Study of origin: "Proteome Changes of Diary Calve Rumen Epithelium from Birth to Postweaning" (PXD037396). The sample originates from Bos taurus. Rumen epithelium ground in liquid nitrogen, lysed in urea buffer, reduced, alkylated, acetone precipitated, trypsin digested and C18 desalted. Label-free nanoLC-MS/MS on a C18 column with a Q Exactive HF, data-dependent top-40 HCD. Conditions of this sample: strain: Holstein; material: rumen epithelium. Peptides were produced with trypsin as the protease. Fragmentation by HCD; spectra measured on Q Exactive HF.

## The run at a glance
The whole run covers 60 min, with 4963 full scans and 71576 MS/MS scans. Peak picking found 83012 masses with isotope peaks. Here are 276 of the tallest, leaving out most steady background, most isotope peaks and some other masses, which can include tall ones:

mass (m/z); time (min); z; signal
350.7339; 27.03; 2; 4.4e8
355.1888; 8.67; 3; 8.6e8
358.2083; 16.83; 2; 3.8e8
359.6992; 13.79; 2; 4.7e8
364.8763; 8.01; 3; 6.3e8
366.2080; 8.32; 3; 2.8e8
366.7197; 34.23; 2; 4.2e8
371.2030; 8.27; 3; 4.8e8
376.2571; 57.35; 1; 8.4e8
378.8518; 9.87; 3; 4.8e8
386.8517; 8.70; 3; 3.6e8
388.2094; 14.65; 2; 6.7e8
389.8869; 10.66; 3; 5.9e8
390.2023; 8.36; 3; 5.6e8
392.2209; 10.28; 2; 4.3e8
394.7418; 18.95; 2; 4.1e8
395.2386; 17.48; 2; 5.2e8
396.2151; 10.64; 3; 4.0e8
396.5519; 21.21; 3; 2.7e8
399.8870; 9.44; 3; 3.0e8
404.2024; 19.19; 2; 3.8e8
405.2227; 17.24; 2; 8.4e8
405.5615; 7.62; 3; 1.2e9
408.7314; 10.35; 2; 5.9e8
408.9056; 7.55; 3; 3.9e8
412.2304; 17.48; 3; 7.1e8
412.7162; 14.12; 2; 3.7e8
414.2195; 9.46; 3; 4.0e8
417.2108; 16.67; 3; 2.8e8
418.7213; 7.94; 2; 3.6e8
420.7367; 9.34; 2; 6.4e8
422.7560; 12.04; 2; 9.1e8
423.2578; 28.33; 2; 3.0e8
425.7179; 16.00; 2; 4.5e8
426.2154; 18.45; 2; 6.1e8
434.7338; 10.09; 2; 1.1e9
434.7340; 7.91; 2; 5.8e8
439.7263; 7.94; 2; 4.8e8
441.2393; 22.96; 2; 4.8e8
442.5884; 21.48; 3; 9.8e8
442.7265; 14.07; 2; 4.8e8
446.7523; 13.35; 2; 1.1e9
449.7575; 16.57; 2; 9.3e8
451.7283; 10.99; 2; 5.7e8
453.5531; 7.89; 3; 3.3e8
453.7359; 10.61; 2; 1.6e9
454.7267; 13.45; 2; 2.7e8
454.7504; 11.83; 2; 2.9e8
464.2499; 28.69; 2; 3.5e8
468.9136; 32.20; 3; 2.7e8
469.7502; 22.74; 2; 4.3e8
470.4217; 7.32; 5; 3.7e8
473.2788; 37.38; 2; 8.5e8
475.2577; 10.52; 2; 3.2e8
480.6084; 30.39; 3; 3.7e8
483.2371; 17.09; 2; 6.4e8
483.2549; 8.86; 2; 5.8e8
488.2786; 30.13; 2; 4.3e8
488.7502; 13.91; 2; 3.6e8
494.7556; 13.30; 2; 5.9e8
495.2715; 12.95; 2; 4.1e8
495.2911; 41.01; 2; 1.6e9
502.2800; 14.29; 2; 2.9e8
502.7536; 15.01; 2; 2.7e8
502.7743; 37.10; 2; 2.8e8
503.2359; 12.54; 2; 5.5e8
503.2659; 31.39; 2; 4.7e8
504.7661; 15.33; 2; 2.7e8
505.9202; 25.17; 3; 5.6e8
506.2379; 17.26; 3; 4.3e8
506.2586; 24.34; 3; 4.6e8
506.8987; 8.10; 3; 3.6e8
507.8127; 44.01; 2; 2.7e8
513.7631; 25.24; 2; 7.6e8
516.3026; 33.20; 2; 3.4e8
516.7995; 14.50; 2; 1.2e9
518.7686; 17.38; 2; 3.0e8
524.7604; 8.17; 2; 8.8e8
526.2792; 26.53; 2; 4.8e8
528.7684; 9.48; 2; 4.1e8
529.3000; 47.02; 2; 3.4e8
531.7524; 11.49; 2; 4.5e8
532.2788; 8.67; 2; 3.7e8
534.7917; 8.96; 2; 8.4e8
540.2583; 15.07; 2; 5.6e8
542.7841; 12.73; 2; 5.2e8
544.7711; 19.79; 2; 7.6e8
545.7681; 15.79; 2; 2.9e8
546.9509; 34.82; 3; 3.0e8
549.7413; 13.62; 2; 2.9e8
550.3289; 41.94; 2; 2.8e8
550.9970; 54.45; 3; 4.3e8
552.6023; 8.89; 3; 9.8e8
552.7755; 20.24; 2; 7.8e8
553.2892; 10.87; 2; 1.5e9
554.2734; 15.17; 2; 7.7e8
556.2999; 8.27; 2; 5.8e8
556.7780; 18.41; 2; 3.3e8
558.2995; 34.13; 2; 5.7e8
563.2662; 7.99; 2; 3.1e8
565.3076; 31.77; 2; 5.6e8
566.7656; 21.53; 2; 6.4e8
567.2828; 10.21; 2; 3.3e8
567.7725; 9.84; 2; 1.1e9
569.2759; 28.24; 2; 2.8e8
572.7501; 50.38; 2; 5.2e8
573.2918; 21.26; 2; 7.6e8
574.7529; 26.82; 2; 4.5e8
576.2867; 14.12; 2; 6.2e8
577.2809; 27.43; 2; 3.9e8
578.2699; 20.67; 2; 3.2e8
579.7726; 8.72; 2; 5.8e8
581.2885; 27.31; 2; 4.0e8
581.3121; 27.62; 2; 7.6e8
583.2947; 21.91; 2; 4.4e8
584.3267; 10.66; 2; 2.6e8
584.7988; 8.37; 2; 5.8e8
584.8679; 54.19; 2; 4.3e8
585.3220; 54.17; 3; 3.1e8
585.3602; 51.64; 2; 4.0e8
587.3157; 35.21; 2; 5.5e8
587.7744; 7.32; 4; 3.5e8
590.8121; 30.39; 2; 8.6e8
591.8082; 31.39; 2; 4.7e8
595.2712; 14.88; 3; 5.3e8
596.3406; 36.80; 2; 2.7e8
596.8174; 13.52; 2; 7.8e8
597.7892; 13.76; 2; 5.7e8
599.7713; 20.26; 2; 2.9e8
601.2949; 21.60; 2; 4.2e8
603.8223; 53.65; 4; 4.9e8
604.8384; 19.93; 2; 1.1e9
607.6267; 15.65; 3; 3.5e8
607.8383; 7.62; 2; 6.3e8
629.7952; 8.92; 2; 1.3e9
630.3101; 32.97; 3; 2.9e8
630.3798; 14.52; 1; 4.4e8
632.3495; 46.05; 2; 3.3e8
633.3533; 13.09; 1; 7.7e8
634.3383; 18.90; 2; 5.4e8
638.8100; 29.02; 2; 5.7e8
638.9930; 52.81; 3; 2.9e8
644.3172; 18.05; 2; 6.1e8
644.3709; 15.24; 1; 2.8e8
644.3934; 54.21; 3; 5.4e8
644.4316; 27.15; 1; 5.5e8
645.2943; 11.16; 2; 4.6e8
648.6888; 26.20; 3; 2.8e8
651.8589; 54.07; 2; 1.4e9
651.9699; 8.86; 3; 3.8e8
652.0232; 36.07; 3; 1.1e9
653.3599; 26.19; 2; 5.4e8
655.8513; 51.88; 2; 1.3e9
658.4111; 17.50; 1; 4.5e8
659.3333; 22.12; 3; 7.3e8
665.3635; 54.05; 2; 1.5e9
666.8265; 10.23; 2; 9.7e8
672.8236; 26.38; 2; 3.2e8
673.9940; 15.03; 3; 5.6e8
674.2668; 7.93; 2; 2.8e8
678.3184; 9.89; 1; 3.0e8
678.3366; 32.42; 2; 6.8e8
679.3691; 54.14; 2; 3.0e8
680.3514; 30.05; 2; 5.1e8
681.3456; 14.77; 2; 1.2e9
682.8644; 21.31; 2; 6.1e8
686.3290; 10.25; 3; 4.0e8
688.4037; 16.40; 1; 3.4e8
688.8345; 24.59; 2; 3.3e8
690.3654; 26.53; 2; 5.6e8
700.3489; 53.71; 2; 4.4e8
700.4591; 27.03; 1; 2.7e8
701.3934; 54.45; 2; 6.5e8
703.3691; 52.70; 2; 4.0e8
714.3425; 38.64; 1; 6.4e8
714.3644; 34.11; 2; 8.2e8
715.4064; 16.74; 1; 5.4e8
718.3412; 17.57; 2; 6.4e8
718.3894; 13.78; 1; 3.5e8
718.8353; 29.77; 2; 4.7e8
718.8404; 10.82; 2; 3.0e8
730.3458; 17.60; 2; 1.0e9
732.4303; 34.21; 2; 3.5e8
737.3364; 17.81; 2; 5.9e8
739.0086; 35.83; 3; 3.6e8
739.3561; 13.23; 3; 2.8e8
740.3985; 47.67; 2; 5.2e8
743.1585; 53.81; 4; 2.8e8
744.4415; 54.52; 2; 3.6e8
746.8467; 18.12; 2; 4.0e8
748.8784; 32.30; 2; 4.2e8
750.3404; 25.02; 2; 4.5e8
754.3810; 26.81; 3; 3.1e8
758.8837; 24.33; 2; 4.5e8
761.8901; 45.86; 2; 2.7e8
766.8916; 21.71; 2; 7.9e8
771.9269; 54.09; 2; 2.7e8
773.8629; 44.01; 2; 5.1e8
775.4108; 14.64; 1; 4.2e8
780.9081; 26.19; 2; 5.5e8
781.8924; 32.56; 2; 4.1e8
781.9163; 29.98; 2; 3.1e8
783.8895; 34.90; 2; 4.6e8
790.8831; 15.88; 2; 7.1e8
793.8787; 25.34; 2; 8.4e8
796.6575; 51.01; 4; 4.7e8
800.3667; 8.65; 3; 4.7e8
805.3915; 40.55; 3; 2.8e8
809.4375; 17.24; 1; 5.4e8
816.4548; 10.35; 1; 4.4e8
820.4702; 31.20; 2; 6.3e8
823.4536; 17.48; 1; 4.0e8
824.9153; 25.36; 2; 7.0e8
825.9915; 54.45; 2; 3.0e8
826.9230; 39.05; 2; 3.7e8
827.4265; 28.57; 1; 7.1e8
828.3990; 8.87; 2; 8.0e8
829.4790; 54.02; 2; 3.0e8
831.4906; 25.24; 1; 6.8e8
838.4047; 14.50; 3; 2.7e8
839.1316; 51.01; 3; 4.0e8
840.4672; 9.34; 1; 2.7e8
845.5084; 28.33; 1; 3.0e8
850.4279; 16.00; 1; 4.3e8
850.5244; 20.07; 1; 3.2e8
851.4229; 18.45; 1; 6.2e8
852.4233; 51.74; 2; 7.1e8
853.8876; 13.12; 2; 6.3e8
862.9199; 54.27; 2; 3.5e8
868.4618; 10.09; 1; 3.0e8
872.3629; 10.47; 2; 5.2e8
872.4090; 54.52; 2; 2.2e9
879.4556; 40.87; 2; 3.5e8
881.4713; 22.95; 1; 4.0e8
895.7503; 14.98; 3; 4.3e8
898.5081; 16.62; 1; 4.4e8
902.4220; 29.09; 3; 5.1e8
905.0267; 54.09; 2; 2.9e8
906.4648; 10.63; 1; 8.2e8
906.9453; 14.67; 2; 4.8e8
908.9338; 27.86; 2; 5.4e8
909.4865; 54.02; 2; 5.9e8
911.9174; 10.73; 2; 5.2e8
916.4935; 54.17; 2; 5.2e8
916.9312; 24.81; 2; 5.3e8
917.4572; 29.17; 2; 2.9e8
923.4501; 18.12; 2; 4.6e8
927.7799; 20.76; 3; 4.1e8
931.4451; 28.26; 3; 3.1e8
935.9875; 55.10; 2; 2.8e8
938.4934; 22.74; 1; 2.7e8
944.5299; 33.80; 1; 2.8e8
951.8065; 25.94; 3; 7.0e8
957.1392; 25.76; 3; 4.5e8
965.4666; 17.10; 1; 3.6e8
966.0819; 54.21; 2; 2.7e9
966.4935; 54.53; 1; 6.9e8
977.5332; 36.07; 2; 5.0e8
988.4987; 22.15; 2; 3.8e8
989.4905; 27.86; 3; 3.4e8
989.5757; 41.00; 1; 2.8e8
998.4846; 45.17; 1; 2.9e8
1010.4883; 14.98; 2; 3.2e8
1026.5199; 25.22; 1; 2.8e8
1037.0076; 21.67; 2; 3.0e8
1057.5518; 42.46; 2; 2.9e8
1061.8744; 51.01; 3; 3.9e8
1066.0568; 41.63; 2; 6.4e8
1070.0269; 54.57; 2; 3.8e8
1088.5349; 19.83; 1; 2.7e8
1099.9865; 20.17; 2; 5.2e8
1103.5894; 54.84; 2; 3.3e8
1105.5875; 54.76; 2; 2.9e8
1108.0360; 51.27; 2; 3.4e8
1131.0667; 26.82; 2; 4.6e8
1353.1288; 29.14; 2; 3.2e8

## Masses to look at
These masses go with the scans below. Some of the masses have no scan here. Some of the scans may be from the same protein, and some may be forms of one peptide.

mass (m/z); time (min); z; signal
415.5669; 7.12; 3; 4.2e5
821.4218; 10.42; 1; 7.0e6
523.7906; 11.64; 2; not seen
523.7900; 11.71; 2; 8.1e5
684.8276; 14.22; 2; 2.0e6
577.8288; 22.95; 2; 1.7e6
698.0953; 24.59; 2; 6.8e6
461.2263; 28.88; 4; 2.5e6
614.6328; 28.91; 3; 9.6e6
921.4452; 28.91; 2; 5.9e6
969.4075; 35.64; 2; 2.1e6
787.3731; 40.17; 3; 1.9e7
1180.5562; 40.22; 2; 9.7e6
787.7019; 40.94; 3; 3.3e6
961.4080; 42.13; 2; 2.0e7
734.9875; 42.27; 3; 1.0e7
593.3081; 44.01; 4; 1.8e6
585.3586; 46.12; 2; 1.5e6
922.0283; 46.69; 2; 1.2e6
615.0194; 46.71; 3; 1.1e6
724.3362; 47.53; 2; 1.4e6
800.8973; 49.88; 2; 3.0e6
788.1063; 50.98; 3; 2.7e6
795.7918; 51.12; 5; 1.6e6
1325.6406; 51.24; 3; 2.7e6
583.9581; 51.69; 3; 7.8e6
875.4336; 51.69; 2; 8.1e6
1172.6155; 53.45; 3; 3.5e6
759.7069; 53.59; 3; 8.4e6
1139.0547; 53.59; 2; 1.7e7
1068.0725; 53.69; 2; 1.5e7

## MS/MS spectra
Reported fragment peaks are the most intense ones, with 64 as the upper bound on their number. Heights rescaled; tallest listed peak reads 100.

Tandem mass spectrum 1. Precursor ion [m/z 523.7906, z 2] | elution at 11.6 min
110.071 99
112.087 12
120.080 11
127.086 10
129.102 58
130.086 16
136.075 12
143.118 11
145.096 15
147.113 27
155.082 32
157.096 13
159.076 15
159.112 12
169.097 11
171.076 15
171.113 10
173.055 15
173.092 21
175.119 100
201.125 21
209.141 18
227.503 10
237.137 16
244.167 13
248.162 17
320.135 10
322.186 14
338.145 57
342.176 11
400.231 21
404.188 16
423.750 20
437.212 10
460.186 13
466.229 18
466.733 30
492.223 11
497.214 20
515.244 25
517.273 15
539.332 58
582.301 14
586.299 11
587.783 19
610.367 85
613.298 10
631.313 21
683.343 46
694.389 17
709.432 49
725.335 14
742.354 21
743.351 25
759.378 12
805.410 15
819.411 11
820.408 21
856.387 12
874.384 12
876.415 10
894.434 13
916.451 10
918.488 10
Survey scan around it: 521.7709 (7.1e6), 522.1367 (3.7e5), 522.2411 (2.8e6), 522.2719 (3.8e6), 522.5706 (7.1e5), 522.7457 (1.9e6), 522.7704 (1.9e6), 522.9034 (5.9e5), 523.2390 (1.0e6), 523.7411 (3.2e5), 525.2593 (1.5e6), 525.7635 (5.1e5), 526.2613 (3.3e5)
Labelled peaks:
175.119,y(1)
110.071,immonium H
610.367,y(6)
539.332,y(5)
338.145,b(3)
709.432,y(7)
173.092,a(2)
423.750,y(8)^2+
112.087,immonium R-NH3
759.378,b(8)
320.135,b(3)-H2O
437.212,b(4)
Suggested sequence: AEHVAPGPLR, probability 0.99

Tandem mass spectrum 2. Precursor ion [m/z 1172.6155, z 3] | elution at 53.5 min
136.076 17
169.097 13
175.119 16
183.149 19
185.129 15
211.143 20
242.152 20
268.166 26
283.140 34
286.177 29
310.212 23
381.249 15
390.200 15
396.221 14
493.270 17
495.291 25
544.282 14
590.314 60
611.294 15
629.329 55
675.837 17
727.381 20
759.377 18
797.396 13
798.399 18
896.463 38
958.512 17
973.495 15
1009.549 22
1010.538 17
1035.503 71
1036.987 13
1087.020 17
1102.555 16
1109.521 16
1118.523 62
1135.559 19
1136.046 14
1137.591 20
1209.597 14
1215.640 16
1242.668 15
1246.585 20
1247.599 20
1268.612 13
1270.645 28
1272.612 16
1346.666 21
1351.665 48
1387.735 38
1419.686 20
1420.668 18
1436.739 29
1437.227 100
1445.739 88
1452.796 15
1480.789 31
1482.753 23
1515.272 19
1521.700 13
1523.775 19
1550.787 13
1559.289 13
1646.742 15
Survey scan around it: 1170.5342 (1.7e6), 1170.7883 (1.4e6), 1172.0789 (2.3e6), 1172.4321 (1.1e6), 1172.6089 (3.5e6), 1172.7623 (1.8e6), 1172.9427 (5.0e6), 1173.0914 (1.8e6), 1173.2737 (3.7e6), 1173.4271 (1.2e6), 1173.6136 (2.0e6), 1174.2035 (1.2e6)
Labelled peaks:
1437.227,y(26)-NH3^2+
1445.739,y(13)
283.140,internal PQG
1436.739,y(26)-H2O^2+
286.177,b(3)
268.166,b(3)-H2O
1346.666,y(12)
242.152,internal IAG
1515.272,y(28)-NH3^2+
1523.775,y(28)^2+
759.377,y(7)
1102.555,y(10)
175.119,y(1)
1215.640,y(11)
185.129,b(2)
973.495,y(9)
381.249,b(4)-H2O
544.282,y(5)
1550.787,y(29)-NH3^2+
1559.289,y(29)^2+
Suggested sequence: AITIAGVP[Oxidation]QSVTECVKQICLVMLETLSQSPQGR, probability 0.75; alternatively AITIAGVPQSVTECVKQICLVM[Oxidation]LETLSQSPQGR, probability 0.15

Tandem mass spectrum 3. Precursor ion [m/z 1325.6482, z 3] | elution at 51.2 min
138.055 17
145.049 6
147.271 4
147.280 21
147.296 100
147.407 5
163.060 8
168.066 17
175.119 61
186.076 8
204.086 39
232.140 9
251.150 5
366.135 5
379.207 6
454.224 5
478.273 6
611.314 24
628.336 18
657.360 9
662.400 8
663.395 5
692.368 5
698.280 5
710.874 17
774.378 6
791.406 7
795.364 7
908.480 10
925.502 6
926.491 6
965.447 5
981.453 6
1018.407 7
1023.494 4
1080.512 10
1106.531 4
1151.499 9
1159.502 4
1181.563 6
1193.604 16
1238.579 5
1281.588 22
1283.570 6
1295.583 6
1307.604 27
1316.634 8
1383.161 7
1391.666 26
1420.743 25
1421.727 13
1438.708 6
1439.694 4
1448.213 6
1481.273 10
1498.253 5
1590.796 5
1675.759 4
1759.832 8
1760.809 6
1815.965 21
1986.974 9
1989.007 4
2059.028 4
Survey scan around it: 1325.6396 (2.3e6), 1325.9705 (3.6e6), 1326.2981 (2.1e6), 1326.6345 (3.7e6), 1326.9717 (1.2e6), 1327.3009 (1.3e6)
Labelled peaks:
175.119,y(1)
1391.666,y(25)^2+
1193.604,b(11)
1080.512,b(10)
232.140,y(2)
795.364,b(8)
1383.161,y(25)-NH3^2+
981.453,b(9)
1448.213,y(26)^2+
1590.796,y(28)^2+
1159.502,y(10)
1439.694,y(26)-NH3^2+
Suggested sequence: LN[Deamidated]GSEVGHWVLPPAQDQPLVEANHLLHESDTDKDGR, probability 0.55

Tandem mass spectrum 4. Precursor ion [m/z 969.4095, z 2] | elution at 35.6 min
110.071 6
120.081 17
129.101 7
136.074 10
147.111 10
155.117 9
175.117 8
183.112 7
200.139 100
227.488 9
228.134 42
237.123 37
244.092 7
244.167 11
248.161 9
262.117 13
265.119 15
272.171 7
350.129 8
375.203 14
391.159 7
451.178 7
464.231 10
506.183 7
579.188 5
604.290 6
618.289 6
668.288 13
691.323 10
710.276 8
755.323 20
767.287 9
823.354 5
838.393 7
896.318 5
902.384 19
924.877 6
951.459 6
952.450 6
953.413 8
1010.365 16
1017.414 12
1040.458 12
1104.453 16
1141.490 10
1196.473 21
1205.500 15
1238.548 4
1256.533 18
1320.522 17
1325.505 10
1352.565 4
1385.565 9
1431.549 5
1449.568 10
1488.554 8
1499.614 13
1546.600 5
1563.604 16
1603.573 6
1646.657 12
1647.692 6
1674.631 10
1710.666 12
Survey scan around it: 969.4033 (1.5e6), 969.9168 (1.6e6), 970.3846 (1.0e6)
Labelled peaks:
200.139,a(2)
228.134,b(2)
755.323,y(7)
902.384,y(8)
1256.533,y(12)-CH4SO
1320.522,y(12)
120.081,immonium F
1563.604,y(14)
1104.453,y(10)
1205.500,y(11)
375.203,b(3)
262.117,internal FN
1499.614,y(14)-CH4SO
668.288,y(6)
1017.414,y(9)
1710.666,y(15)
464.231,y(4)
691.323,y(7)-CH4SO
1449.568,y(13)
147.111,y(1)
1141.490,y(11)-CH4SO
1385.565,y(13)-CH4SO
248.161,y(2)
953.413,y(9)-CH4SO
391.159,internal FNE
451.178,internal TSDF
838.393,y(8)-CH4SO
506.183,internal FNED
129.101,y(1)-H2O
244.092,internal NE
618.289,b(5)
604.290,y(6)-CH4SO
1546.600,y(14)-NH3
1431.549,y(13)-H2O
Suggested sequence: NIFNEDTSDFSGM[Oxidation]SETK, probability 0.99

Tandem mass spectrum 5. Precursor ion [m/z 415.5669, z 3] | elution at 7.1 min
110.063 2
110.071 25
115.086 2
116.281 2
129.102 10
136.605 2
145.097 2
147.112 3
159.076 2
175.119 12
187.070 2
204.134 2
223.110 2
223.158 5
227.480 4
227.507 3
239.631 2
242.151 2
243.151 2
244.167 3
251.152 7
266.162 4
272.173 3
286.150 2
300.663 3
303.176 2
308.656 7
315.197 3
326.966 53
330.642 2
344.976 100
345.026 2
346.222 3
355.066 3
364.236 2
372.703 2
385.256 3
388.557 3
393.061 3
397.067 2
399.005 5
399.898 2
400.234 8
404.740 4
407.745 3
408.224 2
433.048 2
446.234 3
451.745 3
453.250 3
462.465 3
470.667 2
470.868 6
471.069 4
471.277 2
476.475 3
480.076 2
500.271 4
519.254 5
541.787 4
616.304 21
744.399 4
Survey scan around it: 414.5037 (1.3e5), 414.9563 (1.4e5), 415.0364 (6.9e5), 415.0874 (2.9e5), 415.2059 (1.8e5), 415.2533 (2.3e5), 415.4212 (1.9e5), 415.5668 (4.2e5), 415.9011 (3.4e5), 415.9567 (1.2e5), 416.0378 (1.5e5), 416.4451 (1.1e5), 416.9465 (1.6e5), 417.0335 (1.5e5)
Labelled peaks:
110.071,immonium H
616.304,y(5)
175.119,y(1)
308.656,y(5)^2+
251.152,b(2)
223.158,a(2)
519.254,y(4)
744.399,y(6)
346.222,b(3)-H2O
315.197,b(5)^2+
372.703,y(6)^2+
286.150,y(2)-NH3
364.236,b(3)
303.176,y(2)
Suggested sequence: HLLHKPSEQR, probability 0.99

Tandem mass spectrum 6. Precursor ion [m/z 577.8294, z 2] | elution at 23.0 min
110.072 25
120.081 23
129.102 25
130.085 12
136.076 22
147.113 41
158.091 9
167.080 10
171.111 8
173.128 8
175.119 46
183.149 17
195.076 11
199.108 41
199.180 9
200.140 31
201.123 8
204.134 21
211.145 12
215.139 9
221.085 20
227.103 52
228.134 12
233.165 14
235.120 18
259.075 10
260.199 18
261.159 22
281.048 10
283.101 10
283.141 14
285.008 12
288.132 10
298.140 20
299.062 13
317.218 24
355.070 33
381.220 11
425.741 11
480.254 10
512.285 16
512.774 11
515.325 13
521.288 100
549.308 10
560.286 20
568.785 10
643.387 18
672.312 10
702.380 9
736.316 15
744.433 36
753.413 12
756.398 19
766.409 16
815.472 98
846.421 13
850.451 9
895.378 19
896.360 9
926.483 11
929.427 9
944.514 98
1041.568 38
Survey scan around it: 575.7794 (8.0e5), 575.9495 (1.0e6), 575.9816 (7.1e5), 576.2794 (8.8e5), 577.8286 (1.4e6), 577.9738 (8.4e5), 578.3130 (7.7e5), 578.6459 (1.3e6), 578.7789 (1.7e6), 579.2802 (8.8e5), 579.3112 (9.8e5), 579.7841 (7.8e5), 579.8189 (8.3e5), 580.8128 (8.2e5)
Labelled peaks:
521.288,y(9)^2+
815.472,y(7)
944.514,y(8)
175.119,y(1)
1041.568,y(9)
744.433,y(6)
298.140,internal PEA
643.387,y(5)
183.149,a(2)
512.285,y(9)-H2O^2+
515.325,y(4)
211.145,b(2)
512.774,y(9)-NH3^2+
158.091,y(1)-NH3
Suggested sequence: IPEATQQVLR, probability 0.99

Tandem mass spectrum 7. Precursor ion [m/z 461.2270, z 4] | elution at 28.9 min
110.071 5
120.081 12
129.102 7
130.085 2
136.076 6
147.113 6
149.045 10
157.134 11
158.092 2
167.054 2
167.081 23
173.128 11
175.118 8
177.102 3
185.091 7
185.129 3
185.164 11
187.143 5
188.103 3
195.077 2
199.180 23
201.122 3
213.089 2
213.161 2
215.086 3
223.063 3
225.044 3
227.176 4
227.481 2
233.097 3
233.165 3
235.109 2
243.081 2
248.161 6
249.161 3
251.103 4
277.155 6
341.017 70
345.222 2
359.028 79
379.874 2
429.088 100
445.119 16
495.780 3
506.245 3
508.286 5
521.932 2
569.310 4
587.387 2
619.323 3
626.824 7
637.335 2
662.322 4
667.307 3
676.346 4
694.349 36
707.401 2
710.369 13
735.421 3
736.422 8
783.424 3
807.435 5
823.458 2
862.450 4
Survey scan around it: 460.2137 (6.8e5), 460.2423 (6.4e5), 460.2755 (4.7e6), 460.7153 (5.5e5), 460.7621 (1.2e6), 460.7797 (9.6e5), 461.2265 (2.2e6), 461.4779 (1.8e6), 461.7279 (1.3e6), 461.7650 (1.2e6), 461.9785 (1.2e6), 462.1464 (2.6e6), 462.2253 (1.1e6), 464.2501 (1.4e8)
Labelled peaks:
120.081,immonium F
129.102,y(1)-H2O
626.824,y(10)^2+
147.113,y(1)
248.161,y(2)
569.310,y(9)^2+
676.346,y(11)^2+
862.450,y(7)
495.780,y(8)^2+
619.323,y(5)
506.245,y(4)
233.097,a(2)
379.874,y(9)^3+
130.085,y(1)-NH3
243.081,b(2)-H2O
Suggested sequence: EMETVDFKDKLEETK, probability 0.90

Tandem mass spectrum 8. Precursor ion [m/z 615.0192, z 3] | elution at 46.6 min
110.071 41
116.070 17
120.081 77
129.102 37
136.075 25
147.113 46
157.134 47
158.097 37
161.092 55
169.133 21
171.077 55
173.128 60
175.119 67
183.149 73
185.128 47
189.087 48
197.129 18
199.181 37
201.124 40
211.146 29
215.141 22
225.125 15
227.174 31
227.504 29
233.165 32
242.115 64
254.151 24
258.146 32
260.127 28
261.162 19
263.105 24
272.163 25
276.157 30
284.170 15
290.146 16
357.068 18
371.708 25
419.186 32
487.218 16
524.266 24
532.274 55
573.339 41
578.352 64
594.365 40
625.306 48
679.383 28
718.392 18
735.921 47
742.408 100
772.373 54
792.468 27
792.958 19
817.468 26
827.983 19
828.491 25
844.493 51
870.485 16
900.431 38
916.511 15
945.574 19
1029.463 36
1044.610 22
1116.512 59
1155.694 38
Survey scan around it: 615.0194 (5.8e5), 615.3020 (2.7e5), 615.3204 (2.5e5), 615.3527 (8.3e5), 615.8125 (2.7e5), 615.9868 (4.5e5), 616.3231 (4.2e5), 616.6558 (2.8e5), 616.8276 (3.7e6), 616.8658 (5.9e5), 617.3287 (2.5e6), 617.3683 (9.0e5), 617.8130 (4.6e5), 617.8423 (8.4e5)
Labelled peaks:
578.352,y(10)^2+
242.115,b(3)-H2O
161.092,a(2)
171.077,b(2)-H2O
189.087,b(2)
735.921,y(13)^2+
147.113,y(1)
1155.694,y(10)
129.102,y(1)-H2O
258.146,y(2)-H2O
276.157,y(2)
260.127,b(3)
679.383,y(12)^2+
792.468,y(14)^2+
817.468,y(7)
272.163,internal SAI
828.491,y(15)^2+ isotope
254.151,internal SAI-H2O
827.983,y(15)^2+
945.574,y(8)
718.392,y(6)
Suggested sequence: TSAILSDPLKVELTVEK, probability 0.99

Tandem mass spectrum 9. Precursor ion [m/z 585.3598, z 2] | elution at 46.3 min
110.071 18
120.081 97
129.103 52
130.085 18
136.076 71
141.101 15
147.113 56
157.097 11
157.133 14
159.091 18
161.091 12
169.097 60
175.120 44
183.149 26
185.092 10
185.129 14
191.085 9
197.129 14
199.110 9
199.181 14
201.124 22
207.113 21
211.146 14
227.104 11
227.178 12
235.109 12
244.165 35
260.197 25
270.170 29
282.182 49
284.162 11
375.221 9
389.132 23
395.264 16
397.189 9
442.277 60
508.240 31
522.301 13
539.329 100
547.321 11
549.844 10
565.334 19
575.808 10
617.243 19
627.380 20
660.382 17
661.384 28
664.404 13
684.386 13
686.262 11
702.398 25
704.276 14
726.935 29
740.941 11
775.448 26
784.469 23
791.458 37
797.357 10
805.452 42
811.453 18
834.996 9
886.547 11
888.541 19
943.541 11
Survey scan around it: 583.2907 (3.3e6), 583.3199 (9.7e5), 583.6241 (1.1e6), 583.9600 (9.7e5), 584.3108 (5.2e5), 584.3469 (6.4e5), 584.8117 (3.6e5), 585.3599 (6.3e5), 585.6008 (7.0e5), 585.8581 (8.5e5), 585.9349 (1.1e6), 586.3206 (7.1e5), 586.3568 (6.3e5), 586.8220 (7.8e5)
Labelled peaks: nothing assigned
Suggested sequence: no reliable match

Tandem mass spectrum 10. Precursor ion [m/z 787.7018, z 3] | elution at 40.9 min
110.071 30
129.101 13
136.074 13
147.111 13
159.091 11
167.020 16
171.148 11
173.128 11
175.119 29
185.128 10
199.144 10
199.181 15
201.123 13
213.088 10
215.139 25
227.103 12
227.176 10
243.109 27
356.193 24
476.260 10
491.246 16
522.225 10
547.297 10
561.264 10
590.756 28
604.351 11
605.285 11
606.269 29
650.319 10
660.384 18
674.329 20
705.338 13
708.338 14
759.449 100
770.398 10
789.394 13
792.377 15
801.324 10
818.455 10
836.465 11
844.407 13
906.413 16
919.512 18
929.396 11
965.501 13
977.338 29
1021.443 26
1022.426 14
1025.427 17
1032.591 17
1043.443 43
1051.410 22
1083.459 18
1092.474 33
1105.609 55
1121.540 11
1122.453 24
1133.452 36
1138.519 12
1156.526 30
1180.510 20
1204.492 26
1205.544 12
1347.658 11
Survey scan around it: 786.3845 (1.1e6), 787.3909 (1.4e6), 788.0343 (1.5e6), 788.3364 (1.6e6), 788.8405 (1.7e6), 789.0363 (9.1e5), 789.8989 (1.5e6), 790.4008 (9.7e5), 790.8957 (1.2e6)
Labelled peaks:
1043.443,b(9)
1092.474,y(10)
110.071,immonium H
1156.526,b(10)
606.269,y(5)
1021.443,y(9)
215.139,a(2)
1025.427,b(9)-H2O
491.246,y(4)
906.413,y(8)
792.377,y(7)
708.338,y(13)-NH3^2+
705.338,y(6)
147.111,y(1)
129.101,y(1)-H2O
1205.544,y(11)
1138.519,b(10)-H2O
929.396,b(8)
522.225,b(9)^2+
Suggested sequence: ELTDGHFENILADNSVN[Deamidated]DQTK, probability 0.95

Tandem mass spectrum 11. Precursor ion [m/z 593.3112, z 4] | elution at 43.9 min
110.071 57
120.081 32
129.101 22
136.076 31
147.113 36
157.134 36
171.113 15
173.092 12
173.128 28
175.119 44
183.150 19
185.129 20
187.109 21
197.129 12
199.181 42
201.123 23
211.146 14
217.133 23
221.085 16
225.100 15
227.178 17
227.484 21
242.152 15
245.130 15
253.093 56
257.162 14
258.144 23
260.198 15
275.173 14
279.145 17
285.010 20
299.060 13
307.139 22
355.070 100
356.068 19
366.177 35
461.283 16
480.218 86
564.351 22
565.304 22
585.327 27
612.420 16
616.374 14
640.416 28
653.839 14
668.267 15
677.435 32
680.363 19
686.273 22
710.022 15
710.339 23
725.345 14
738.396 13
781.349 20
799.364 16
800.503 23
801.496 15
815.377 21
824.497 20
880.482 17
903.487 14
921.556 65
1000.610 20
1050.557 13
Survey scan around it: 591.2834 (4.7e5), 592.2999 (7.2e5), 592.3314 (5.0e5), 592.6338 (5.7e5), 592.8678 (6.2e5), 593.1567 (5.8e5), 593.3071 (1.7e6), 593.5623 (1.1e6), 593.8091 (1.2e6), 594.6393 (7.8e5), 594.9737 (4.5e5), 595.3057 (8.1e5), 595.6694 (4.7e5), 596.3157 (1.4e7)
Labelled peaks:
921.556,y(7)
110.071,immonium H
175.119,y(1)
199.181,a(2)
120.081,immonium F
677.435,y(5)
136.076,immonium Y
564.351,y(4)
824.497,y(6)
680.363,y(11)^2+
227.178,b(2)
461.283,y(7)^2+
725.345,b(12)^2+
Suggested sequence: ILQHKDEFN[Deamidated]ADHPFIYIIR, probability 0.75

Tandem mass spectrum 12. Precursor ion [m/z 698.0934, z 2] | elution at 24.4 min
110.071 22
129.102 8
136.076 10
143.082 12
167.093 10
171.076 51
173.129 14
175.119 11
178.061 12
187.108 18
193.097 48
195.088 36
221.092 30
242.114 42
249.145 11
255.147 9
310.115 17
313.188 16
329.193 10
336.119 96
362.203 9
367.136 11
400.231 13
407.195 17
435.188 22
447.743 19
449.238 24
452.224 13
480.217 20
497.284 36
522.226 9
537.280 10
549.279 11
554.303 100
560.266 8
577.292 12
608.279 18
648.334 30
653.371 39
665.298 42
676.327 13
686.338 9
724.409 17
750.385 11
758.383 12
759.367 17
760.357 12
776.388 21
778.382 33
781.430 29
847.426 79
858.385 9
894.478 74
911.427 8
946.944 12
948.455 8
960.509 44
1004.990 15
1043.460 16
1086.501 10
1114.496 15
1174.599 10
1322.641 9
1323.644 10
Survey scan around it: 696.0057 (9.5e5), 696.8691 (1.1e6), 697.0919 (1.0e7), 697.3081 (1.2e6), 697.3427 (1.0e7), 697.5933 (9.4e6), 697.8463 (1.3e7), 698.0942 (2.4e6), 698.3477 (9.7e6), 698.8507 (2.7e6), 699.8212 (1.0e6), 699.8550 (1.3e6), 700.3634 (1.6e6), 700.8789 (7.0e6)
Labelled peaks: nothing assigned
Suggested sequence: no confident match
Some peaks fit a peptide that may have been co-isolated: GYDVIAQAQSGTGK/2 at m/z 697.85, with b(2) 221.092, b(3) 336.119, y(4) 362.203, b(4) 435.188, y(5) 449.238, y(6) 577.292, y(7) 648.334, y(8) 776.388, y(9) 847.426, y(10) 960.509, y(12) 1174.599

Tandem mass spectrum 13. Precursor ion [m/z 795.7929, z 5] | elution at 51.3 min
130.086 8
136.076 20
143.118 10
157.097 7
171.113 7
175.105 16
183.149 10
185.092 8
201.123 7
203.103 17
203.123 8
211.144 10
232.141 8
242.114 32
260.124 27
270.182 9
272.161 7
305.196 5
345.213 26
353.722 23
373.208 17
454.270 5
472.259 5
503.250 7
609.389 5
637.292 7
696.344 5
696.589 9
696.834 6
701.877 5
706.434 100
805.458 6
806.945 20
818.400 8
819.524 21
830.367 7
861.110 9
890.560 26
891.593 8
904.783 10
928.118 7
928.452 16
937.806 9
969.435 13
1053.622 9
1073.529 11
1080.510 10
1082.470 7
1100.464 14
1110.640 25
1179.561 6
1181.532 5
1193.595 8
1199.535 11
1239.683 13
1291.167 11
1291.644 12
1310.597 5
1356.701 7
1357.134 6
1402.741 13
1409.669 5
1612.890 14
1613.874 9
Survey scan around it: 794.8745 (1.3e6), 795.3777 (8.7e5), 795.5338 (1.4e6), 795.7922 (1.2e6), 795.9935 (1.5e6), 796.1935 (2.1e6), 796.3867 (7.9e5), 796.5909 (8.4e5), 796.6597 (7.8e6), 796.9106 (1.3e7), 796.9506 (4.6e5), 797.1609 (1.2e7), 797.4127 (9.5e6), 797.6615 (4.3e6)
Labelled peaks:
928.452,y(25)^3+ isotope
1073.529,y(19)^2+
1080.510,b(10)
1193.595,b(11)
232.141,y(2)
928.118,y(25)^3+
201.123,a(2)
Suggested sequence: LN[Deamidated]GSEVGHWVLPPAQDQPLVEANHLLHESDTDKDGR, probability 0.50

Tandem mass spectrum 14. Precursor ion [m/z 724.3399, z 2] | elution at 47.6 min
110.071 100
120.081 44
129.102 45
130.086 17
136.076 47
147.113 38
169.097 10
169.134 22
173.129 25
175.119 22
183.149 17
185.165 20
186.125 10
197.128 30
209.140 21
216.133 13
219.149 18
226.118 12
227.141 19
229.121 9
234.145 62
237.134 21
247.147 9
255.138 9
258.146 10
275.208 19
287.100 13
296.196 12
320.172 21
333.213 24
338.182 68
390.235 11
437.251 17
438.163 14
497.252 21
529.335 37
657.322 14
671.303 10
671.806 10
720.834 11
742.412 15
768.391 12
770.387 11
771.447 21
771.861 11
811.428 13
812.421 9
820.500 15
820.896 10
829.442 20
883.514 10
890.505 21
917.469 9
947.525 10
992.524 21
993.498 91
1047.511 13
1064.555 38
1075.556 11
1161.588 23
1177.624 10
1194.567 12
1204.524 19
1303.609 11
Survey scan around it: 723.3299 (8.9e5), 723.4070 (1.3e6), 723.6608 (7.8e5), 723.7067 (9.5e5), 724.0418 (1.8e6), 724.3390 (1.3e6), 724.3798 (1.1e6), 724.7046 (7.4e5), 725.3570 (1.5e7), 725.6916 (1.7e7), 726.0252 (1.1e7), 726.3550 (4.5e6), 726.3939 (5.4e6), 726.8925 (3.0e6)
Labelled peaks:
993.498,y(7)
338.182,y(2)
136.076,immonium Y
1161.588,y(9)
175.119,y(1)
497.252,y(7)^2+
320.172,y(2)-H2O
438.163,b(5)-NH3
1047.511,y(8)-NH3
287.100,b(3)
768.391,y(5)
Suggested sequence: N[Deamidated]GNPAPQIMWYR, probability 0.60; alternatively NGN[Deamidated]PAPQIMWYR, probability 0.35

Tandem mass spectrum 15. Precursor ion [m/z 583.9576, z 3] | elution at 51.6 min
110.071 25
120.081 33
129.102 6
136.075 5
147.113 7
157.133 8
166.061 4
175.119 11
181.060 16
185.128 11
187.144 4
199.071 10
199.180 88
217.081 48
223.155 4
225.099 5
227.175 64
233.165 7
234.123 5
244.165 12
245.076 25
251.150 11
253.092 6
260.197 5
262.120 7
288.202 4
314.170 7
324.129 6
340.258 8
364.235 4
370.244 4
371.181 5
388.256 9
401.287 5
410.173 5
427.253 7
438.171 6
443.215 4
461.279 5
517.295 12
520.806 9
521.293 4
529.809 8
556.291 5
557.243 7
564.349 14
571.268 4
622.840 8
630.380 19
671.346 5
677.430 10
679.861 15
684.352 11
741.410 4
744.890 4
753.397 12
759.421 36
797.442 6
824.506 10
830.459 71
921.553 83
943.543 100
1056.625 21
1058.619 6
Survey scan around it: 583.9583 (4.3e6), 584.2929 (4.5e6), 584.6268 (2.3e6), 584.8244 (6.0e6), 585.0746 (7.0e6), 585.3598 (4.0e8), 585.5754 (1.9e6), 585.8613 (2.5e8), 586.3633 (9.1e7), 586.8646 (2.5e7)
Labelled peaks:
921.553,y(7)
217.081,a(2)
120.081,immonium F
110.071,immonium H
245.076,b(2)
679.861,y(11)^2+
564.349,y(4)
753.397,y(12)^2+
175.119,y(1)
677.430,y(5)
824.506,y(6)
529.809,y(8)^2+
622.840,y(10)^2+
438.171,internal NADH
1058.619,y(8)
324.129,internal ADH
671.346,y(11)-NH3^2+
461.279,y(7)^2+
401.287,y(3)
136.075,immonium Y
744.890,y(12)-NH3^2+
288.202,y(2)
521.293,y(8)-NH3^2+
Suggested sequence: DEFNADHPFIYIIR, probability 0.99

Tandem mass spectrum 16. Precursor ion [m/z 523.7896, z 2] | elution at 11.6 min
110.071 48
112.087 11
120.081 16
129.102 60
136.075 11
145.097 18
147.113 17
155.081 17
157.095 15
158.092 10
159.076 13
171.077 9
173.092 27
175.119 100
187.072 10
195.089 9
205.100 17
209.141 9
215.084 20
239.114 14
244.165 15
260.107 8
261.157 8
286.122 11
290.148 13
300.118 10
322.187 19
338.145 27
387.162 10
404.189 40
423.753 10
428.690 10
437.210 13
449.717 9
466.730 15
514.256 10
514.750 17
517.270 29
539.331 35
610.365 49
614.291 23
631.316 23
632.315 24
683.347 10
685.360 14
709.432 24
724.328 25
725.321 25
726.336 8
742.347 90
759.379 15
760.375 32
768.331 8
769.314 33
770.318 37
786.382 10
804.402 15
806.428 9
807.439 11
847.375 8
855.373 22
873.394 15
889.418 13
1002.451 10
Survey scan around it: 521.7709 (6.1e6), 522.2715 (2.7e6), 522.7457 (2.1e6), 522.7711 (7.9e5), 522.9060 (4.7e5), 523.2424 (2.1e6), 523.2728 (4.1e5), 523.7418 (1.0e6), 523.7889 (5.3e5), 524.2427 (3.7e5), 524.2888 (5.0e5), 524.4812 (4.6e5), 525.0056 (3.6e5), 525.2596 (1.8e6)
Same precursor as scan 1 and at about the same time. Shared peaks include scan 1's b(3), b(4), b(8), y(1), y(5), y(6), y(7) and y(8)^2+.
Labelled peaks:
175.119,y(1)
610.365,y(6)
110.071,immonium H
539.331,y(5)
173.092,a(2)
338.145,b(3)
709.432,y(7)
759.379,b(8)
437.210,b(4)
112.087,immonium R-NH3
158.092,y(1)-NH3
423.753,y(8)^2+
Suggested sequence: AEHVAPGPLR, probability 0.99

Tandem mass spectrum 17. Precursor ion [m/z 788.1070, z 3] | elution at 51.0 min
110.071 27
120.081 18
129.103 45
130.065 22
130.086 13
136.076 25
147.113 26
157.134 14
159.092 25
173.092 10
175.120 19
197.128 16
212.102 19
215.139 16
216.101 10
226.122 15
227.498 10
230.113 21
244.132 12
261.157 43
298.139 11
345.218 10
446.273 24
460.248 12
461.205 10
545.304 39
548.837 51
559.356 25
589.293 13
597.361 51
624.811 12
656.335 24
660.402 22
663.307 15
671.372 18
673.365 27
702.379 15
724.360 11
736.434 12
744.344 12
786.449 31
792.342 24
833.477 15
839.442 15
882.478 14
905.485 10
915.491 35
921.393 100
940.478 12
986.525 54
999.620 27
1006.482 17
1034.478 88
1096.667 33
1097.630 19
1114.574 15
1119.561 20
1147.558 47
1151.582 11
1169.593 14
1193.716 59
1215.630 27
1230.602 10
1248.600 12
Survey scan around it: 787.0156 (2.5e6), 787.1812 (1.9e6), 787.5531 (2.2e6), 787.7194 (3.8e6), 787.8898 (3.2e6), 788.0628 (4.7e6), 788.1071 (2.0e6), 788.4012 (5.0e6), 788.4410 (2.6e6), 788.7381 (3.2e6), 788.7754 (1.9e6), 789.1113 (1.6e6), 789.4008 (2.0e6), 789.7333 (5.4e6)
Labelled peaks:
1193.716,y(11)
597.361,y(11)^2+
548.837,y(10)^2+
129.103,y(1)-H2O
1096.667,y(10)
999.620,y(9)
147.113,y(1)
159.092,immonium W
671.372,b(6)
1169.593,b(10)
882.478,b(8)
130.086,y(1)-NH3
1151.582,b(10)-H2O
Suggested sequence: VKEVSQPNWTPPPEVTLVLTK, probability 0.90

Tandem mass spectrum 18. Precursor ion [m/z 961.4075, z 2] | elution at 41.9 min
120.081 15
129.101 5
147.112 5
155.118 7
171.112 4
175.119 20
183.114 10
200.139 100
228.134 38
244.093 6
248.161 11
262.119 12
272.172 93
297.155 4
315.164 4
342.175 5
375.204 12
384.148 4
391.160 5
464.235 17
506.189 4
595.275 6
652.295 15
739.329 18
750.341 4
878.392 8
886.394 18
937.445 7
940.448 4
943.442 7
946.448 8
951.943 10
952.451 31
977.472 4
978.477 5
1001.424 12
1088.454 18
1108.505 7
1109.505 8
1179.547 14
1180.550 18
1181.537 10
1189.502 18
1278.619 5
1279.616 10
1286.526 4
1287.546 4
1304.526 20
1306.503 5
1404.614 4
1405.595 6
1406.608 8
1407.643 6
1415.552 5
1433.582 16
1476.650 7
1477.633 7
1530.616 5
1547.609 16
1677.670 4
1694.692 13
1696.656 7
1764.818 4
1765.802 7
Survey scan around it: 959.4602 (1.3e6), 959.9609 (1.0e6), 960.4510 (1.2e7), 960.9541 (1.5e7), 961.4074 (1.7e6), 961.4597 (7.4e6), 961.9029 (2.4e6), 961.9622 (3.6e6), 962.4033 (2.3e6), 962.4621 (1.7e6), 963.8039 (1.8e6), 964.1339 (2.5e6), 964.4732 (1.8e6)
Relative to scan 4, the neutral mass is about 16.00 Da lighter. The peaks in common include scan 4's b(2), b(3), y(1), y(2) and y(4). Moved by the same mass: scan 4's y(6) to 652.295, y(7) to 739.329, y(8) to 886.394, y(9) to 1001.424, y(10) to 1088.454.
Labelled peaks:
200.139,a(2)
228.134,b(2)
1304.526,y(12)
739.329,y(7)
1088.454,y(10)
1189.502,y(11)
886.394,y(8)
464.235,y(4)
1433.582,y(13)
1547.609,y(14)
652.295,y(6)
120.081,immonium F
1694.692,y(15)
262.119,internal FN
1001.424,y(9)
375.204,b(3)
248.161,y(2)
244.093,internal NE
595.275,y(5)
1415.552,y(13)-H2O
391.160,internal FNE
147.112,y(1)
129.101,y(1)-H2O
1677.670,y(15)-NH3
1286.526,y(12)-H2O
506.189,internal FNED
Suggested sequence: NIFNEDTSDFSGMSETK, probability 0.99
Probable co-eluting peptide: IGADGTQVAMVQFTDDPR/2 at m/z 960.96, with b(2) 171.112, y(1) 175.119, y(2) 272.172, y(6) 750.341, y(8) 977.472, y(9) 1108.505, y(10) 1179.547, y(11) 1278.619

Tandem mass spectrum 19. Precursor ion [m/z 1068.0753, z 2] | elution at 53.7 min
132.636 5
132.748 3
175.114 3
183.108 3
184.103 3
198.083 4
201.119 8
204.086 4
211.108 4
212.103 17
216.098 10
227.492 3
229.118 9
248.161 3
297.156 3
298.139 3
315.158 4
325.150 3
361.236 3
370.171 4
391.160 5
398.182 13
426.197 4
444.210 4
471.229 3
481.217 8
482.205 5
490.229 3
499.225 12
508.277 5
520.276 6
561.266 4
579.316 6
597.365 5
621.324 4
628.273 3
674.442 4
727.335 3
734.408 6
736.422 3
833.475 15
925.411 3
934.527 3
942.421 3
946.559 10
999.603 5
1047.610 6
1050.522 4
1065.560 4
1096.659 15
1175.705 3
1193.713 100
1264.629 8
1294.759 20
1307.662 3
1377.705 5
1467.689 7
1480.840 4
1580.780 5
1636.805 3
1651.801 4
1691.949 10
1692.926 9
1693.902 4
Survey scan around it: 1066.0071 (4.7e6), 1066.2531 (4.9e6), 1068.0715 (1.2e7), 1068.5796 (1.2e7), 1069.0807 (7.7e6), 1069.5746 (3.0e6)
Relative to scan 17, this peptide measures about 227.16 Da lighter. Recurring here: scan 17's y(9), y(10), y(11) and y(11)^2+. Shifted by that mass: scan 17's b(6) to 444.210 (b(4) here), b(10) to 942.421 (b(8) here).
Labelled peaks:
1193.713,y(11)
1294.759,y(12)
212.103,internal PN
1096.659,y(10)
398.182,internal PNW
216.098,internal SQ
1691.949,y(15)
229.118,b(2)
520.276,internal PPPEV
597.365,y(11)^2+
999.603,y(9)
426.197,b(4)-H2O
621.324,internal PPPEVT
1480.840,y(13)
444.210,b(4)
211.108,b(2)-H2O
674.442,y(6)
1175.705,y(11)-H2O
298.139,b(3)-H2O
925.411,b(8)-NH3
942.421,b(8)
248.161,y(2)
Suggested sequence: EVSQPNWTPPPEVTLVLTK, probability 0.99

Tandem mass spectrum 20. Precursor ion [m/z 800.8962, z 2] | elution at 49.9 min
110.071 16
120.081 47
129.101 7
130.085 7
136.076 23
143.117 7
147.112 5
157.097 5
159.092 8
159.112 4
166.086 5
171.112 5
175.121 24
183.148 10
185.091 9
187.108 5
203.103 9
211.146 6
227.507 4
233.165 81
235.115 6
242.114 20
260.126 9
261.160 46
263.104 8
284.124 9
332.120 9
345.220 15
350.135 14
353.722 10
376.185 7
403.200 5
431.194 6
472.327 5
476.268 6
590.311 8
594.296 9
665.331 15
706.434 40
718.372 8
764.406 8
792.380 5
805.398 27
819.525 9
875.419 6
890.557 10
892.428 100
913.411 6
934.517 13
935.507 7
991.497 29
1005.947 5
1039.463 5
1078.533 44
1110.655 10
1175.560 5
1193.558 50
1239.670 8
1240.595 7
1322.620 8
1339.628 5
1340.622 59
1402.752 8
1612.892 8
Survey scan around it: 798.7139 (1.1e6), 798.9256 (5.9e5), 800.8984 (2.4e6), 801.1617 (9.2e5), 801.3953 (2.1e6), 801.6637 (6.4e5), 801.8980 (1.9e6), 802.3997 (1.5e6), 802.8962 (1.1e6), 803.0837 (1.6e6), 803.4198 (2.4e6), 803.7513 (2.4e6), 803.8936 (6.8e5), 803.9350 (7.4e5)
Labelled peaks:
892.428,y(8)
233.165,a(2)
1340.622,y(12)
1193.558,y(11)
120.081,immonium F
261.160,b(2)
1078.533,y(10)
991.497,y(9)
805.398,y(7)
175.121,y(1)
345.220,y(3)
350.135,internal FDS
590.311,y(5)
718.372,y(6)
263.104,internal FD
1322.620,y(12)-H2O
143.117,internal GL-CO
376.185,internal LFD
875.419,y(8)-NH3
476.268,y(4)
171.112,internal GL
1175.560,y(11)-H2O
403.200,y(7)^2+
792.380,prec-NH3^2+
187.108,internal SV
159.112,internal SV-CO
Suggested sequence: FLFDSVSSQNMGLR, probability 0.99

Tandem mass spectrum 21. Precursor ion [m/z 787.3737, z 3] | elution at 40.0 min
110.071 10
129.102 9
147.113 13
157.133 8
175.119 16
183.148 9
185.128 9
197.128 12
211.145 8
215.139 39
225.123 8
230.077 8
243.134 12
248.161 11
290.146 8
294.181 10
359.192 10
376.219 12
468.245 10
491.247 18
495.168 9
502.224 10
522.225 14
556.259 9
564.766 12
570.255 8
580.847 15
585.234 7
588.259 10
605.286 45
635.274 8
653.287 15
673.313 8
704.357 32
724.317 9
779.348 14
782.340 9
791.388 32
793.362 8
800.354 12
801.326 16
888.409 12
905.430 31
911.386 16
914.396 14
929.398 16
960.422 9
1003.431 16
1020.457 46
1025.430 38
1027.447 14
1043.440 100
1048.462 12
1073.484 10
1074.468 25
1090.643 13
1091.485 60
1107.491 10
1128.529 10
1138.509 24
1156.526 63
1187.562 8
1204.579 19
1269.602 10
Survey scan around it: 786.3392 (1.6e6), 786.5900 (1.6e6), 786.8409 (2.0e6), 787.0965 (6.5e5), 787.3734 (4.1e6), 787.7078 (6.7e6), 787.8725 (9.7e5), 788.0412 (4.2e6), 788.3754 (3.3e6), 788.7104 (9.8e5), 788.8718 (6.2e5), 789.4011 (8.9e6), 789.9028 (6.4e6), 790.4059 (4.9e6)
Relative to scan 10, the neutral mass is about 0.98 Da lighter. Shared peaks include scan 10's b(8), b(9), b(9)^2+, b(10), y(1) and y(4). Shifted by that mass: scan 10's y(5) to 605.286, y(6) to 704.357, y(7) to 791.388, y(8) to 905.430, y(9) to 1020.457.
Labelled peaks:
1043.440,b(9)
1156.526,b(10)
1091.485,y(10)
1020.457,y(9)
605.286,y(5)
215.139,a(2)
1025.430,b(9)-H2O
791.388,y(7)
704.357,y(6)
905.430,y(8)
1074.468,y(10)-NH3
1138.509,b(10)-H2O
1204.579,y(11)
491.247,y(4)
911.386,b(8)-H2O
929.398,b(8)
1003.431,y(9)-NH3
653.287,b(6)
522.225,b(9)^2+
147.113,y(1)
800.354,b(7)
376.219,y(3)
243.134,b(2)
1048.462,b(19)-NH3^2+
888.409,y(8)-NH3
248.161,y(2)
359.192,y(3)-NH3
588.259,y(5)-NH3
110.071,immonium H
1128.529,a(10)
1269.602,b(11)
502.224,y(9)-NH3^2+
1107.491,b(20)^2+
1073.484,y(10)-H2O
185.128,internal LA
129.102,y(1)-H2O
782.340,b(7)-H2O
157.133,internal LA-CO
570.255,b(10)-NH3^2+
1187.562,y(11)-NH3
230.077,internal DN
635.274,b(6)-H2O
225.123,b(2)-H2O
Suggested sequence: ELTDGHFENILADNSVNDQTK, probability 0.99

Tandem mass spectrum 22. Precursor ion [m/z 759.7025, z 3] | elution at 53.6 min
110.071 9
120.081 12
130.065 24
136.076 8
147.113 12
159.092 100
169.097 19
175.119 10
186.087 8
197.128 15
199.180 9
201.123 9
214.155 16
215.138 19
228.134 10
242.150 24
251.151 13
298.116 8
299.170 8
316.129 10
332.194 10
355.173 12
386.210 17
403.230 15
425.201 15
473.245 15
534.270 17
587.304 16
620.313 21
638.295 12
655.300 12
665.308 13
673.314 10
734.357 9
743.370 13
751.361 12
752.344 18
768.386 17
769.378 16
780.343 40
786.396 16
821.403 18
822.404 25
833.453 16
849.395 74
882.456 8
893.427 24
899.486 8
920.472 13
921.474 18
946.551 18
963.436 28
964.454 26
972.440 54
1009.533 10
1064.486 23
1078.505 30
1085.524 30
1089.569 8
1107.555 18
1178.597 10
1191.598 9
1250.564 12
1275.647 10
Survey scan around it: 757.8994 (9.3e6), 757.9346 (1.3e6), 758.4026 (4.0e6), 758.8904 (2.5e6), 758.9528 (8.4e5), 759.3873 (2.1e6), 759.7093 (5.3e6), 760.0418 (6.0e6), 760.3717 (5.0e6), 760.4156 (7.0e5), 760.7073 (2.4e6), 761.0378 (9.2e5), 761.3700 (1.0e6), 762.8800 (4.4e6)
Labelled peaks:
159.092,immonium W
849.395,y(8)
963.436,y(9)
242.150,b(2)
1064.486,y(10)
215.138,internal TL
752.344,y(7)
534.270,y(5)
768.386,b(7)-H2O
214.155,a(2)
769.378,b(7)-NH3
786.396,b(7)
403.230,y(4)
197.128,internal TL-H2O
425.201,y(8)^2+
665.308,y(6)
655.300,b(6)-H2O
1250.564,y(11)
147.113,y(1)
673.314,b(6)
332.194,y(3)
1009.533,b(9)-H2O
228.134,internal LN
201.123,y(2)-NH3
899.486,b(8)
882.456,b(8)-NH3
186.087,internal AN
Suggested sequence: QLNSETLLQWTNPSMMANAK, probability 0.99

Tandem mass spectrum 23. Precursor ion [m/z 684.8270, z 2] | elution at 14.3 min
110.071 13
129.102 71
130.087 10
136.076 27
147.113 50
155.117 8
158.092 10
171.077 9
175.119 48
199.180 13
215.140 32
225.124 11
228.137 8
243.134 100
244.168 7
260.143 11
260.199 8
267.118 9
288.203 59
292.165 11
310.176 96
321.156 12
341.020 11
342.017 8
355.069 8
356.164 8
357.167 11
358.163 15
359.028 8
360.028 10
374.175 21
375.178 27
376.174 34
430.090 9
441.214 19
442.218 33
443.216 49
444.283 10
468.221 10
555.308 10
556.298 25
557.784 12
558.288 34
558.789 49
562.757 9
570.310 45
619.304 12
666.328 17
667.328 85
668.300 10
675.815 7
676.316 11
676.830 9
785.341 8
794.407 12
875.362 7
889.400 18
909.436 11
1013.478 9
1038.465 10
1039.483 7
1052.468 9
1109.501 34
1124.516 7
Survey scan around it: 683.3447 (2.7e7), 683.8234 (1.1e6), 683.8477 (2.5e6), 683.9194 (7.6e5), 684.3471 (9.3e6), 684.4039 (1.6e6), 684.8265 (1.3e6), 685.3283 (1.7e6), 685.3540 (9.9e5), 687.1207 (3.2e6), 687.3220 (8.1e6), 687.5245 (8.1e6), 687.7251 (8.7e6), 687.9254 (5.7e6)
Labelled peaks:
129.102,y(1)-H2O
147.113,y(1)
1109.501,y(10)
442.218,b(4)-H2O
136.076,immonium Y
619.304,y(11)^2+
794.407,y(7)
909.436,y(8)
260.143,b(2)
676.316,prec-NH3^2+
130.087,y(1)-NH3
1038.465,y(9)
260.199,y(2)
875.362,b(8)
675.815,prec-H2O^2+
Suggested sequence: MKAEDGENYAIK, probability 0.99

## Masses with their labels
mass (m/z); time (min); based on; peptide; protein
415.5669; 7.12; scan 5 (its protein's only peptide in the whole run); HLLHKPSEQR; RRM2 (rests on one peptide)
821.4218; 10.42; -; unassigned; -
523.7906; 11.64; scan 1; AEHVAPGPLR; PRRC2C
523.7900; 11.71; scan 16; AEHVAPGPLR; PRRC2C
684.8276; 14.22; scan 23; MKAEDGENYAIK; TBCA
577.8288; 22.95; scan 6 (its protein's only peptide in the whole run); IPEATQQVLR; KLK14 (rests on one peptide)
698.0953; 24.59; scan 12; unassigned; -
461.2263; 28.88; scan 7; EMETVDFKDKLEETK; SERPINB5
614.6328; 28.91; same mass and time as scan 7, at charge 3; EMETVDFKDKLEETK; SERPINB5
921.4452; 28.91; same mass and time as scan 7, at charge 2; EMETVDFKDKLEETK; SERPINB5
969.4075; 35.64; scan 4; NIFNEDTSDFSGM[Oxidation]SETK; SERPINB5
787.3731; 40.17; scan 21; ELTDGHFENILADNSVNDQTK; SERPINB5
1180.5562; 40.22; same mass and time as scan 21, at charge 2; ELTDGHFENILADNSVNDQTK; SERPINB5
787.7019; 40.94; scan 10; ELTDGHFENILADNSVN[Deamidated]DQTK; SERPINB5
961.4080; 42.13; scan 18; NIFNEDTSDFSGMSETK; SERPINB5
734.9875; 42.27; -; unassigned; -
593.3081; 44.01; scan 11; ILQHKDEFN[Deamidated]ADHPFIYIIR (uncertain); SERPINB5, if the peptide is right
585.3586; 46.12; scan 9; unassigned; -
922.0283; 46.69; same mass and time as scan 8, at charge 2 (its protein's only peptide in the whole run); TSAILSDPLKVELTVEK; GM2A (rests on one peptide)
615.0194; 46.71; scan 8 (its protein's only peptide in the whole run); TSAILSDPLKVELTVEK; GM2A (rests on one peptide)
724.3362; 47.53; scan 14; N[Deamidated]GNPAPQIMWYR (site uncertain); BCAM
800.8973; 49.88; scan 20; FLFDSVSSQNMGLR; IPO5
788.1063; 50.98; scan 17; VKEVSQPNWTPPPEVTLVLTK; PDIA4
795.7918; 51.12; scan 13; LN[Deamidated]GSEVGHWVLPPAQDQPLVEANHLLHESDTDKDGR (uncertain); RCN3, if the peptide is right
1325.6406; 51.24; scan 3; LN[Deamidated]GSEVGHWVLPPAQDQPLVEANHLLHESDTDKDGR (uncertain); RCN3, if the peptide is right
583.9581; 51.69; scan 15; DEFNADHPFIYIIR; SERPINB5
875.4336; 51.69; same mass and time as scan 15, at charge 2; DEFNADHPFIYIIR; SERPINB5
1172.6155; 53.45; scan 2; AITIAGVP[Oxidation]QSVTECVKQICLVMLETLSQSPQGR (site uncertain); PCBP1
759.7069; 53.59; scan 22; QLNSETLLQWTNPSMMANAK; SERPINB5
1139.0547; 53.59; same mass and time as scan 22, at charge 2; QLNSETLLQWTNPSMMANAK; SERPINB5
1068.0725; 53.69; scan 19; EVSQPNWTPPPEVTLVLTK; PDIA4

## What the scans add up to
- Scans 4, 7, 10, 15, 18, 21 and 22: 5 peptides of Serpin B5 (SERPINB5, A0A3Q1NF64). These scans cover residues 159-173, 182-202, 293-312, 339-355 and 390-403 of its 419 residues. Scan 11 may belong here too.
- Scans 17 and 19: 2 peptides of Protein disulfide-isomerase A4 (PDIA4, Q29RV1). These scans cover residues 163-183 of its 643 residues.